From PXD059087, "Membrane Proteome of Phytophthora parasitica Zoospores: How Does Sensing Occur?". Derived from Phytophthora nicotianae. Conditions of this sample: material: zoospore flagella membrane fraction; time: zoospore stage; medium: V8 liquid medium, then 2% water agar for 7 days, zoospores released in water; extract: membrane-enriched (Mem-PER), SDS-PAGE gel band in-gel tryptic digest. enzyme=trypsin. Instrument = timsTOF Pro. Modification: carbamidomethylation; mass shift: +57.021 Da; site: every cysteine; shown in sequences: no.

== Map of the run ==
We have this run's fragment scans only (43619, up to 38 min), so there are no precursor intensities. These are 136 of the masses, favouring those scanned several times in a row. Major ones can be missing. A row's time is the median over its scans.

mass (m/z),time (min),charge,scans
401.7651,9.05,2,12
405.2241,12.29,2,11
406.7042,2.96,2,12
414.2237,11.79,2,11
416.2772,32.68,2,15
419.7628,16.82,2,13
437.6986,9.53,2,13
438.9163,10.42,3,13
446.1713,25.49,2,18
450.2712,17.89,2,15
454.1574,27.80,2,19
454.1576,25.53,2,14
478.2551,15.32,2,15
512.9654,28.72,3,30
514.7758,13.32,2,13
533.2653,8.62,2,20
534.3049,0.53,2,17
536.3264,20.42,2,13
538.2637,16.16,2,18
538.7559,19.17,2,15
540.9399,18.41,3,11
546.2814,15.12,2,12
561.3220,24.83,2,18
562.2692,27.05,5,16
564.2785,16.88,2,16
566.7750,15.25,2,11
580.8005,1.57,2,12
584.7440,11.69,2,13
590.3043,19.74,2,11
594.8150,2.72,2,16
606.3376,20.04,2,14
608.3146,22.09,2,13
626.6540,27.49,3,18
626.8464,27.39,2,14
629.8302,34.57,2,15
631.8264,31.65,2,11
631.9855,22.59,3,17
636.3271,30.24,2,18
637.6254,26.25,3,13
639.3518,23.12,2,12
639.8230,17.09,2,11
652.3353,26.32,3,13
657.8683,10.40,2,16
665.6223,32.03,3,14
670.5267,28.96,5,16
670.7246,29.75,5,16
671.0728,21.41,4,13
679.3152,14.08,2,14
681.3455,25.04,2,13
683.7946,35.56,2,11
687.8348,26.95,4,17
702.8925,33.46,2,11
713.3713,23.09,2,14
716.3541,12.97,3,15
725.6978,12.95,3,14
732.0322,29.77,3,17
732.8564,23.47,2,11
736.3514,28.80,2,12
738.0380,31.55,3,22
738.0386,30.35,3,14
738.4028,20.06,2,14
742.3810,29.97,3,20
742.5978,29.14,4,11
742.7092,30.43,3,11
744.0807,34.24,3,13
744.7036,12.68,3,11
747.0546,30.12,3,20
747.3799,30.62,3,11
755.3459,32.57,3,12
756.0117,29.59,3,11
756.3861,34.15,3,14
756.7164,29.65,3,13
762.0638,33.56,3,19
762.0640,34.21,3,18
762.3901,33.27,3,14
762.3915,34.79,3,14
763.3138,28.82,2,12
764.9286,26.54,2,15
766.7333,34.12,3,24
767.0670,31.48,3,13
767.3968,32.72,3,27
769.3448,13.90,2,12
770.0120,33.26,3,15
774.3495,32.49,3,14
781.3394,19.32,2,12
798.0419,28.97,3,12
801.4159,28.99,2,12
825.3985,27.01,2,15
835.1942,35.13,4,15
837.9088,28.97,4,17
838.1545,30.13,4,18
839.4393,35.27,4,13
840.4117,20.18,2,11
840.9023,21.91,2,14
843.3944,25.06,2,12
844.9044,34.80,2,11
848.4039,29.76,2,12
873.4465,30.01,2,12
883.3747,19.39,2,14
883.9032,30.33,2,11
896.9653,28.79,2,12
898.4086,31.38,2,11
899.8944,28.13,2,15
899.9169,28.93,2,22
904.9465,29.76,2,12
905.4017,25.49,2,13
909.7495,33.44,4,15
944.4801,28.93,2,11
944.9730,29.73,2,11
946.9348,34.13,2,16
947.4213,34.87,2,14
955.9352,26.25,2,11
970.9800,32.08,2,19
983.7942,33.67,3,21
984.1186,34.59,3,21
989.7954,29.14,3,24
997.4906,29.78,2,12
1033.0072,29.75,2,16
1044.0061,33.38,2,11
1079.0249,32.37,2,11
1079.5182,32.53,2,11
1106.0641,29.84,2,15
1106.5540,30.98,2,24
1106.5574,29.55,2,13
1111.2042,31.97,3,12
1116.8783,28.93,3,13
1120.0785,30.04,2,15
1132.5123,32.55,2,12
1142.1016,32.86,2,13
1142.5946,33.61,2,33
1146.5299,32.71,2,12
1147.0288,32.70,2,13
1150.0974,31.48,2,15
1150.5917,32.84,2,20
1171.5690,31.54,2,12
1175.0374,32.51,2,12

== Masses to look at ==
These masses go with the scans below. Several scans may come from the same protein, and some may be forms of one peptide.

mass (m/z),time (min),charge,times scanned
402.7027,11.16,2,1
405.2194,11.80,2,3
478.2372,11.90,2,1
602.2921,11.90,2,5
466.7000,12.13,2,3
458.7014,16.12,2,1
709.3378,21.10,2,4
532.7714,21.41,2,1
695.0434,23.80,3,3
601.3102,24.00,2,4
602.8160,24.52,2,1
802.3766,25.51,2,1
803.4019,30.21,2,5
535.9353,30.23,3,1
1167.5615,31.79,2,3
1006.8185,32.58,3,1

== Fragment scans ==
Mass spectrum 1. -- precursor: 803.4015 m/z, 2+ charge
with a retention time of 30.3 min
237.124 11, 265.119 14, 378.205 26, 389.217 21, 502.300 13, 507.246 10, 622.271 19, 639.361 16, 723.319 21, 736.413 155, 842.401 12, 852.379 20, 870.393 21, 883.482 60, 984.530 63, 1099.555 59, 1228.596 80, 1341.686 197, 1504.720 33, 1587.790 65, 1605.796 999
Sequence: TYLEDTFPHLVDR (confidence 99%)
Source protein: Selenoprotein T (L915_04681, W2HB54)
Peak annotations: 237.124 = a2, 265.119 = b2, 378.205 = b3, 389.217 = y3, 502.300 = y4, 507.246 = b4, 622.271 = b5, 639.361 = y5, 723.319 = b6, 736.413 = y6, 842.401 = a7, 852.379 = b7-H2O, 870.393 = b7, 883.482 = y7, 984.530 = y8, 1099.555 = y9, 1228.596 = y10, 1341.686 = y11, 1605.796 = p

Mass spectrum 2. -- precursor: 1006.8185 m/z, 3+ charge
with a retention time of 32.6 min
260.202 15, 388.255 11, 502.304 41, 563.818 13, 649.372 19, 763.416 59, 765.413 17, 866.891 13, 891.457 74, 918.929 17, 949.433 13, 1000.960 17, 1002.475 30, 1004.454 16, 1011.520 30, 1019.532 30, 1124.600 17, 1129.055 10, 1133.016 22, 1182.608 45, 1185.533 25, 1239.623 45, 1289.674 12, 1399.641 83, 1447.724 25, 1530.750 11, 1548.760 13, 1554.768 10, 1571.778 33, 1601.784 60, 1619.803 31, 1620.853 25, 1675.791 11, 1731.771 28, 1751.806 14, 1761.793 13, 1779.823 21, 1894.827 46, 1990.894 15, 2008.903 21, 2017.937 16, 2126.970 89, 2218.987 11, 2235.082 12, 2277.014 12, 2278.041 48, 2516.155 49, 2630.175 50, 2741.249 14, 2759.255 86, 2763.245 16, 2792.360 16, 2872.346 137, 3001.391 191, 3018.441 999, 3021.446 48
Sequence: NIADDRVNILYCTACGYQQNFNQIK (confidence 99%)
Source protein: Selenoprotein T (L915_04681, W2HB54)
Peak annotations: 260.202 = y2, 388.255 = y3, 502.304 = y4, 649.372 = y5, 763.416 = y6, 891.457 = y7, 918.929 = b16^2+, 1004.454 = y16^2+, 1011.520 = b9, 1019.532 = y8, 1124.600 = b10, 1182.608 = y9, 1185.533 = b20^2+, 1239.623 = y10, 1399.641 = y11, 1447.724 = b12, 1530.750 = b13-H2O, 1548.760 = b13, 1601.784 = b14-H2O, 1619.803 = b14, 1731.771 = y14, 1761.793 = b15-H2O, 1779.823 = b15, 1894.827 = y15, 1990.894 = y16-NH3, 2235.082 = y18, 2741.249 = b23-H2O, 2759.255 = b23, 2872.346 = b24, 3018.441 = p

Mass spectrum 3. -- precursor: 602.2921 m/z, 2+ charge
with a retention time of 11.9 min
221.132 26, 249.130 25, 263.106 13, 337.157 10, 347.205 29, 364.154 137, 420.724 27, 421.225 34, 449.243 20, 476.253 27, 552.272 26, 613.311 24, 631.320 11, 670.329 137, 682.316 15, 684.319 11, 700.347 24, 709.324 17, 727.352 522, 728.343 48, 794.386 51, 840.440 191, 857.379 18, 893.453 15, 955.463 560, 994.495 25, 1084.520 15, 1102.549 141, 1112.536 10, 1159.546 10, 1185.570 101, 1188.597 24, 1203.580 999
Sequence: TFDLGGHETAR (confidence 99%)
Source protein: GTP binding protein (AM587_10006768, W2KS89)
Peak annotations: 221.132 = a2, 249.130 = b2, 263.106 = internal FD, 347.205 = y3, 364.154 = b3, 420.724 = y8^2+, 476.253 = y4, 613.311 = y5, 670.329 = y6, 700.347 = a7, 727.352 = y7, 728.343 = b7, 840.440 = y8, 857.379 = b8, 955.463 = y9, 1084.520 = y10-H2O, 1102.549 = y10, 1203.580 = p

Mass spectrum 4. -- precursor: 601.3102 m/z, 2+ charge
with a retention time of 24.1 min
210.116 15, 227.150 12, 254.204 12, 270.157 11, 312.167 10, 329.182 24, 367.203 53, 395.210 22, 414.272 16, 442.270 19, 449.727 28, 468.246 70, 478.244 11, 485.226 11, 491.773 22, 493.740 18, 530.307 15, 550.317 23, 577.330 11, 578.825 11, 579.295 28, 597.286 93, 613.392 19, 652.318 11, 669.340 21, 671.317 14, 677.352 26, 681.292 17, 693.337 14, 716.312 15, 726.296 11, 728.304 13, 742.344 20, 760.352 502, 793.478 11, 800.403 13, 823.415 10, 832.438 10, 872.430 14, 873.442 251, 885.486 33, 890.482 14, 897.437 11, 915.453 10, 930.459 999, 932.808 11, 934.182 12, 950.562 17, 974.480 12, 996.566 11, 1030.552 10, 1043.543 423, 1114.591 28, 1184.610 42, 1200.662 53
Sequence: SALGLYETYGK (confidence 99%)
Source protein: GTP binding protein (AM587_10006768, W2KS89)
Peak annotations: 329.182 = b4, 367.203 = y3, 414.272 = a5, 442.270 = b5, 468.246 = y4, 597.286 = y5, 742.344 = y6-H2O, 760.352 = y6, 873.442 = y7, 930.459 = y8, 1043.543 = y9, 1114.591 = y10

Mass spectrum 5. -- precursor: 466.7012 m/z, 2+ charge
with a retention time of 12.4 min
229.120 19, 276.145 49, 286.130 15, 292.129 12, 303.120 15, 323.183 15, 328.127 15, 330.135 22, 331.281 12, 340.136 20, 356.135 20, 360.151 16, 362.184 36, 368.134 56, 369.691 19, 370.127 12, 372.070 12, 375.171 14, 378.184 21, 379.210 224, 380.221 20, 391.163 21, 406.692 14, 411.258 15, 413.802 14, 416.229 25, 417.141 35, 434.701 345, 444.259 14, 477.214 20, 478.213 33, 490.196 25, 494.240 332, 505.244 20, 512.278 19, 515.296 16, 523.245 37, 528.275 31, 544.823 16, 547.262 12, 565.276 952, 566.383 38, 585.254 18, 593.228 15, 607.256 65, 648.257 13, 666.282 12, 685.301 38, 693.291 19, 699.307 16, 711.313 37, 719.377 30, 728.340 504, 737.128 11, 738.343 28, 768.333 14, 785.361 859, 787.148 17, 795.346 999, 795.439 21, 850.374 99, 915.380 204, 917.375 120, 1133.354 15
Sequence: M[+15.9949]GYADGFR (confidence 99%)
Source protein: GTP binding protein (AM587_10006768, W2KS89)
Peak annotations: 292.129 = internal GYA, 340.136 = a3, 362.184 = y3-NH3, 368.134 = b3, 375.171 = b4-CH4SO, 379.210 = y3, 391.163 = internal ADGF, 434.701 = p-CH4SO^2+, 477.214 = y4-NH3, 490.196 = b5-CH4SO, 494.240 = y4, 547.262 = y5-H2O, 565.276 = y5, 711.313 = y6-NH3, 728.340 = y6, 768.333 = y7-NH3, 785.361 = y7

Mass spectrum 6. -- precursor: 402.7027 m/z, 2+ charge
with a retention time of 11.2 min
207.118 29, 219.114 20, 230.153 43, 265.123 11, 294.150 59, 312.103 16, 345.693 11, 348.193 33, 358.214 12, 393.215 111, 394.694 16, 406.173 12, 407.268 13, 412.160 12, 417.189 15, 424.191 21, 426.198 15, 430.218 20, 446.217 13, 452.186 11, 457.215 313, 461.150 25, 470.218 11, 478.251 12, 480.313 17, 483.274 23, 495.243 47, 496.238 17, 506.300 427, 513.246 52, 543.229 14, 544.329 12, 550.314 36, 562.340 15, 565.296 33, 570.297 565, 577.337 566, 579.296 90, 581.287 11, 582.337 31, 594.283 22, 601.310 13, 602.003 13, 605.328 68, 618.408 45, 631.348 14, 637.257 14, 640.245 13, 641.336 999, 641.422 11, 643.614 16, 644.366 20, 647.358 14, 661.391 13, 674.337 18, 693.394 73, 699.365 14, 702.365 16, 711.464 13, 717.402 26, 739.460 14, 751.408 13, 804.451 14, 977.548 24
Sequence: not identified

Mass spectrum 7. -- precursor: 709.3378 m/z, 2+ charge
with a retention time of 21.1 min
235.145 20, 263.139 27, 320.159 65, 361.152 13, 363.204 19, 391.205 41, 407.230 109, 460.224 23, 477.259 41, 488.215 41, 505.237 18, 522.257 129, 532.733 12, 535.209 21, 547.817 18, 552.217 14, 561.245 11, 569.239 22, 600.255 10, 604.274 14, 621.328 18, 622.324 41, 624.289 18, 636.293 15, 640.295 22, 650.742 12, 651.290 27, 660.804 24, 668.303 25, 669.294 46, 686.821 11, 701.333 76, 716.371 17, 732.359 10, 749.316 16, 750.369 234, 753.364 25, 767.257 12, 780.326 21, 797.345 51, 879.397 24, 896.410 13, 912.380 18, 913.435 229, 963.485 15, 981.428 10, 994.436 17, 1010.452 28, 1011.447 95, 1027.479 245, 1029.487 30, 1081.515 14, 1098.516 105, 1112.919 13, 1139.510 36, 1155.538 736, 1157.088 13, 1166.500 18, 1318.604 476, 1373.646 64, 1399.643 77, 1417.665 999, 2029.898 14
Sequence: VYGANYEVDPYK (confidence 99%)
Source protein: Selenoprotein T (L915_04681, W2HB54)
Peak annotations: 235.145 = a2, 263.139 = b2, 320.159 = b3, 363.204 = a4, 391.205 = b4, 407.230 = y3, 488.215 = b5-NH3, 505.237 = b5, 522.257 = y4, 621.328 = y5, 651.290 = b6-NH3, 668.303 = b6, 732.359 = y6-H2O, 750.369 = y6, 780.326 = b7-NH3, 797.345 = b7, 879.397 = b8-NH3, 896.410 = b8, 913.435 = y7, 1010.452 = y8-NH3, 1011.447 = b9, 1027.479 = y8, 1098.516 = y9, 1155.538 = y10, 1318.604 = y11, 1417.665 = p

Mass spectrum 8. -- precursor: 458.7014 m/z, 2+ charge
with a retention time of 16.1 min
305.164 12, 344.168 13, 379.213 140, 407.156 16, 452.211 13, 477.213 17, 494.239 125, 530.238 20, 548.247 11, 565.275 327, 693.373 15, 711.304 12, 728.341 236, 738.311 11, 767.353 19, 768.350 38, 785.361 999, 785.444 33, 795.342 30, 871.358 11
Against scan 5, this peptide measures about 16.00 Da lighter. Recurring here: that scan's y3, y4, y5, y6 and y7.
Sequence: MGYADGFR (confidence 99%)
Source protein: GTP binding protein (AM587_10006768, W2KS89)
Peak annotations: 305.164 = y2-NH3, 379.213 = y3, 407.156 = internal GYAD, 477.213 = y4-NH3, 494.239 = y4, 548.247 = y5-NH3, 565.275 = y5, 711.304 = y6-NH3, 728.341 = y6, 767.353 = y7-H2O, 785.361 = y7

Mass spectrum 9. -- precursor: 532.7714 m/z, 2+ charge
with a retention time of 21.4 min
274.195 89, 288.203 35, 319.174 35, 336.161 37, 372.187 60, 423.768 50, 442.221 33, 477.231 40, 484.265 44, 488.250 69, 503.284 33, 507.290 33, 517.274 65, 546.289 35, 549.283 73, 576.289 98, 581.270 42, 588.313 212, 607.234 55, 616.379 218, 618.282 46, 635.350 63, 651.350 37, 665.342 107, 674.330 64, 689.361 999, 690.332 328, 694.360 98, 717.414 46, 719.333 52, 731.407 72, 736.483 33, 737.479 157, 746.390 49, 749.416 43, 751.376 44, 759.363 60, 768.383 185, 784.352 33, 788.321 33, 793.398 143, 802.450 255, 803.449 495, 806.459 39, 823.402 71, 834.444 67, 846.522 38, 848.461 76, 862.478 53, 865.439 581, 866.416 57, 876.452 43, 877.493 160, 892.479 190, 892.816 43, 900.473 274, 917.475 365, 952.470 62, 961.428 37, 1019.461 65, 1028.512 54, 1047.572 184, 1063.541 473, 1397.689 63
Sequence: FDITAQDVR (confidence 85%)
Source protein: Uncharacterized protein (AM588_10011523, A0A0W8DQ27)
Peak annotations: 372.187 = y3-NH3, 477.231 = b4, 517.274 = y4, 588.313 = y5, 689.361 = y6, 802.450 = y7, 917.475 = y8

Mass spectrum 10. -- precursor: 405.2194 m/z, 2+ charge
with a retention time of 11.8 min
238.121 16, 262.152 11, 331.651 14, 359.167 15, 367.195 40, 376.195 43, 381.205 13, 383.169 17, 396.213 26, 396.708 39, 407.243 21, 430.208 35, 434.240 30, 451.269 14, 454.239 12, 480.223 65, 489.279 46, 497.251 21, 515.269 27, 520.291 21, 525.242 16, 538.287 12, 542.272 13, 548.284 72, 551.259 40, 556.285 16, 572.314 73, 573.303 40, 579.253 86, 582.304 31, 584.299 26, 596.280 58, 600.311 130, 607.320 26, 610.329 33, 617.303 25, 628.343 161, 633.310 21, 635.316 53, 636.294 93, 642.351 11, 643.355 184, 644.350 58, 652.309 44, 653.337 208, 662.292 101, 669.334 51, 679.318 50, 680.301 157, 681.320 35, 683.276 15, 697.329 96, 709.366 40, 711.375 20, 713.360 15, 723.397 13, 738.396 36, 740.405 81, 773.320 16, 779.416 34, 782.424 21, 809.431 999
Sequence: no peptide assigned

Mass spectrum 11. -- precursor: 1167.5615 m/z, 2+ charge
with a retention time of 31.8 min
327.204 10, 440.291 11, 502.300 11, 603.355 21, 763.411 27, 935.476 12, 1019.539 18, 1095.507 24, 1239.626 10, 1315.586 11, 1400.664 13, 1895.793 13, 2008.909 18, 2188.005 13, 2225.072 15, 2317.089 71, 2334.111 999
Relative to scan 2, the neutral mass is about 684.33 Da lighter. The peaks in common include scan 2's y4, y6, y8 and y10. Moved by the same mass: scan 2's b9 to 327.204 (b3 here), b14 to 935.476 (b8 here), b15 to 1095.507 (b9 here), b24 to 2188.005 (b18 here).
Sequence: VNILYCTACGYQQNFNQIK (confidence 90%)
Source protein: Selenoprotein T (L915_04681, W2HB54)
Peak annotations: 327.204 = b3, 440.291 = b4, 502.300 = y4, 603.355 = b5, 763.411 = y6, 935.476 = b8, 1019.539 = y8, 1095.507 = b9, 1239.626 = y10, 1315.586 = b11, 2188.005 = b18, 2334.111 = p

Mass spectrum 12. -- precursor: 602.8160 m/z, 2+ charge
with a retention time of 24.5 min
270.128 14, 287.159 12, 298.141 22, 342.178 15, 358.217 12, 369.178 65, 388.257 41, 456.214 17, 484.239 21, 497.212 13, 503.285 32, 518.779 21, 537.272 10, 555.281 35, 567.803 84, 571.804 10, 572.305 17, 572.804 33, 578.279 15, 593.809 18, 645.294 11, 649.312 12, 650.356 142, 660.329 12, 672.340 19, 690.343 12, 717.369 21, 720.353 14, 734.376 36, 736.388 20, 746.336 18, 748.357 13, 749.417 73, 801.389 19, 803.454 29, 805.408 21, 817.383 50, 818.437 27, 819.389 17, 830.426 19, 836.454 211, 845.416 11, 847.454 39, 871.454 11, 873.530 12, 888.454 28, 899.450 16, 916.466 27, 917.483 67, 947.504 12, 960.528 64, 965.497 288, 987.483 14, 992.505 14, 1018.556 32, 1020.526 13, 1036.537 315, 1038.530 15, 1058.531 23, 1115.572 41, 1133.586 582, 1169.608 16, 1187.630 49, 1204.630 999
Sequence: APAESVFDVAAK (confidence 99%)
Source protein: Selenoprotein T (L915_04681, W2HB54)
Peak annotations: 298.141 = internal PAE, 369.178 = b4, 388.257 = y4, 456.214 = b5, 484.239 = internal PAESV, 503.285 = y5, 518.779 = y10^2+, 537.272 = b6-H2O, 555.281 = b6, 593.809 = p-H2O^2+, 650.356 = y6, 749.417 = y7, 817.383 = b8, 818.437 = y8-H2O, 836.454 = y8, 965.497 = y9, 987.483 = b10, 1036.537 = y10, 1058.531 = b11, 1115.572 = y11-H2O, 1133.586 = y11, 1204.630 = p

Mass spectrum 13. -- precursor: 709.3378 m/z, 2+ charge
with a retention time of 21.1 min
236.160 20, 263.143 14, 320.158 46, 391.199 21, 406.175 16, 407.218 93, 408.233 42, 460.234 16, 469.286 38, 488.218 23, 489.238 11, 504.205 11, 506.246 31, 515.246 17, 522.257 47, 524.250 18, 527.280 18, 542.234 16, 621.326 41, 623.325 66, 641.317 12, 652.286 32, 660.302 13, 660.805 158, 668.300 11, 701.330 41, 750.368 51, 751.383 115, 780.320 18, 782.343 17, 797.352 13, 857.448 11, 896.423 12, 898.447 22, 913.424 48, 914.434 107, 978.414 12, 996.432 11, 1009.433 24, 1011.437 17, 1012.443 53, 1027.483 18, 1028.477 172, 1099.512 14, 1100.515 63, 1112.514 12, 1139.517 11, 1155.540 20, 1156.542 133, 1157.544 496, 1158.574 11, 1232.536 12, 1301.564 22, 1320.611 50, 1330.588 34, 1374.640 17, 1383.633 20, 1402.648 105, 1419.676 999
The same precursor as scan 7 and at about the same time. Recurring here: scan 7's b8, b9, y4, y5, y6, y7, y8 and y10.
Sequence: VYGANYEVDPYK (confidence 90%)
Source protein: Selenoprotein T (L915_04681, W2HB54)
Peak annotations: 263.143 = b2, 320.158 = b3, 391.199 = b4, 488.218 = b5-NH3, 522.257 = y4, 621.326 = y5, 668.300 = b6, 750.368 = y6, 780.320 = b7-NH3, 797.352 = b7, 896.423 = b8, 913.424 = y7, 1011.437 = b9, 1027.483 = y8, 1155.540 = y10, 1301.564 = y11-NH3

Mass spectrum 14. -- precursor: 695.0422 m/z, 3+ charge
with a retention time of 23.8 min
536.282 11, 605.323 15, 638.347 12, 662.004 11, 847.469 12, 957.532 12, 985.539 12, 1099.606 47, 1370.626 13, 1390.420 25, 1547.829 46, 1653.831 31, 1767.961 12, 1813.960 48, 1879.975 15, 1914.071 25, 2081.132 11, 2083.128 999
Sequence: VAVHEPTLHPNSEELIIGK (confidence 90%)
Source protein: GTP binding protein (AM587_10006768, W2KS89)
Peak annotations: 536.282 = b5, 605.323 = y16^3+, 638.347 = y17^3+, 847.469 = b8, 985.539 = y9-NH3, 1099.606 = y10, 1547.829 = y14, 1653.831 = b15, 1813.960 = y16, 1879.975 = b17, 2083.128 = p

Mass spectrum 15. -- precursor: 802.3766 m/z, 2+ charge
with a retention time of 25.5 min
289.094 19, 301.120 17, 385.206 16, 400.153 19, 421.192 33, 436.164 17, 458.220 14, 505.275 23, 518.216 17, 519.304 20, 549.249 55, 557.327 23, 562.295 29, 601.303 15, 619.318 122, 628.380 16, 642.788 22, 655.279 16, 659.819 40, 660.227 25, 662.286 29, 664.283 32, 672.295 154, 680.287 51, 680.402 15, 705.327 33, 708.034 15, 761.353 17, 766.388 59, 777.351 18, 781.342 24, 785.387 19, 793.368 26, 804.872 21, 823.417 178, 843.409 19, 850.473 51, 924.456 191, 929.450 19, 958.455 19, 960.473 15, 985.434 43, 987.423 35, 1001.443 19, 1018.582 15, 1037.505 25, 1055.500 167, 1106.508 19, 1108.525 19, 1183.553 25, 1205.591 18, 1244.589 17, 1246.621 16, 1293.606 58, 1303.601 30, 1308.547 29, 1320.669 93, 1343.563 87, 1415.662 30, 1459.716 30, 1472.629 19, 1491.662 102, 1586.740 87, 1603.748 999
Sequence: IFCQMTGFGGTTQR (confidence 99%)
Source protein: Cytochrome c oxidase assembly protein COX11 (AM587_10007783, A0A0W8D1I8)
Peak annotations: 421.192 = b3, 436.164 = internal FCQ, 505.275 = y4, 549.249 = b4, 562.295 = y5, 601.303 = y6-H2O, 619.318 = y6, 662.286 = b5-H2O, 672.295 = y12^2+, 680.287 = b5, 766.388 = y7, 781.342 = b6, 793.368 = p-H2O^2+, 823.417 = y8, 924.456 = y9, 985.434 = b8, 1055.500 = y10, 1183.553 = y11, 1472.629 = y13-H2O, 1603.748 = p

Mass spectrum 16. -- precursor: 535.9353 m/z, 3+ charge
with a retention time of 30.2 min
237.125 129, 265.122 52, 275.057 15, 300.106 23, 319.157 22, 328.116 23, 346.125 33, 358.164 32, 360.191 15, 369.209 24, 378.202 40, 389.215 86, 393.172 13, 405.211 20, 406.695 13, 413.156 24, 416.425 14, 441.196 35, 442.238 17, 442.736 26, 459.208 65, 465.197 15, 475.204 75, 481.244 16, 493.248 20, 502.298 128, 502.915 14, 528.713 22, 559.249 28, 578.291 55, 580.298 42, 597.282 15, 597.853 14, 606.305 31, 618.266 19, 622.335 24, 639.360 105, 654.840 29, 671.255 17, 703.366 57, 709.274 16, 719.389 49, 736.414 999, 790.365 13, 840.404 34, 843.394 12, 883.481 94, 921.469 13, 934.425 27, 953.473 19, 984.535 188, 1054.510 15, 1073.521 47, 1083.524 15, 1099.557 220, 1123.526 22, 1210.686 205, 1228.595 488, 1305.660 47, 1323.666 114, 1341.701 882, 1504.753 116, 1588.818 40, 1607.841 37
The same neutral mass as scan 1, at another charge and at about the same time. Recurring here: that scan's y4, y5, y6, y7, y8, y9, y10 and y11.
Sequence: TYLEDTFPHLVDR (confidence 99%)
Source protein: Selenoprotein T (L915_04681, W2HB54)
Peak annotations: 237.125 = a2, 265.122 = b2, 328.116 = internal EDT-H2O, 346.125 = internal EDT, 358.164 = internal LED, 360.191 = b3-H2O, 378.202 = b3, 389.215 = y3, 442.238 = y7^2+, 459.208 = internal LEDT, 502.298 = y4, 622.335 = y5-NH3, 639.360 = y5, 719.389 = y6-NH3, 736.414 = y6, 883.481 = y7, 984.535 = y8, 1099.557 = y9, 1228.595 = y10, 1323.666 = y11-H2O, 1341.701 = y11, 1504.753 = y12

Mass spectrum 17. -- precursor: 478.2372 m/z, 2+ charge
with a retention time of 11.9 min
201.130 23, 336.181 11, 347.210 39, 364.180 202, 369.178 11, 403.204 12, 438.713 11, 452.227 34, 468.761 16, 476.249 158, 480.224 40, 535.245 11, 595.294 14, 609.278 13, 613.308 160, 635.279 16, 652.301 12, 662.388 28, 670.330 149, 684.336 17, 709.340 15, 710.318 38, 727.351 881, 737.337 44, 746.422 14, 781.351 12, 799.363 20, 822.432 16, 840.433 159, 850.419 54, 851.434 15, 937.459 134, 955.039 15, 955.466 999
Compared with scan 3, this peptide measures about 248.11 Da lighter. Recurring here: that scan's y4, y5, y6, y7 and y8. Shifted by that mass: scan 3's b7 to 480.224 (b5 here).
Sequence: DLGGHETAR (confidence 99%)
Source protein: GTP binding protein (AM587_10006768, W2KS89)
Peak annotations: 364.180 = y7^2+, 452.227 = a5, 476.249 = y4, 480.224 = b5, 595.294 = y5-H2O, 613.308 = y5, 670.330 = y6, 709.340 = y7-H2O, 710.318 = b7, 727.351 = y7, 781.351 = b8, 822.432 = y8-H2O, 840.433 = y8, 955.466 = p

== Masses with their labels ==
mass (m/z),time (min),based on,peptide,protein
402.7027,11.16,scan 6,unknown,-
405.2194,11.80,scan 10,unknown,-
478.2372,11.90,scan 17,DLGGHETAR,GTP binding protein (W2KS89)
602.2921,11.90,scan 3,TFDLGGHETAR,GTP binding protein (W2KS89)
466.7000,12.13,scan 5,M[+15.9949]GYADGFR,GTP binding protein (W2KS89)
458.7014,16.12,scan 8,MGYADGFR,GTP binding protein (W2KS89)
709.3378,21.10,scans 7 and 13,VYGANYEVDPYK,Selenoprotein T (W2HB54)
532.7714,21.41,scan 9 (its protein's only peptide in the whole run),FDITAQDVR,Uncharacterized protein (A0A0W8DQ27) (rests on one peptide)
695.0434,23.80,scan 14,VAVHEPTLHPNSEELIIGK,GTP binding protein (W2KS89)
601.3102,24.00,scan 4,SALGLYETYGK,GTP binding protein (W2KS89)
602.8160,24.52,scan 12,APAESVFDVAAK,Selenoprotein T (W2HB54)
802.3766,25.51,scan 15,IFCQMTGFGGTTQR,Cytochrome c oxidase assembly protein COX11 (A0A0W8D1I8)
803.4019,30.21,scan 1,TYLEDTFPHLVDR,Selenoprotein T (W2HB54)
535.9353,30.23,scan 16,TYLEDTFPHLVDR,Selenoprotein T (W2HB54)
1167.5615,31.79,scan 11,VNILYCTACGYQQNFNQIK,Selenoprotein T (W2HB54)
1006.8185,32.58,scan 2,NIADDRVNILYCTACGYQQNFNQIK,Selenoprotein T (W2HB54)

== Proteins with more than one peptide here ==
- Scans 1, 2, 7, 11, 12, 13 and 16: 5 peptides of Selenoprotein T (L915_04681, W2HB54). These scans cover residues 28-39 and 54-103 of its 207 residues.
- Scans 3, 4, 5, 8, 14 and 17: 5 peptides of GTP binding protein (AM587_10006768, W2KS89). These scans cover residues 45-63, 68-78, 144-154 and 178-185 of its 191 residues.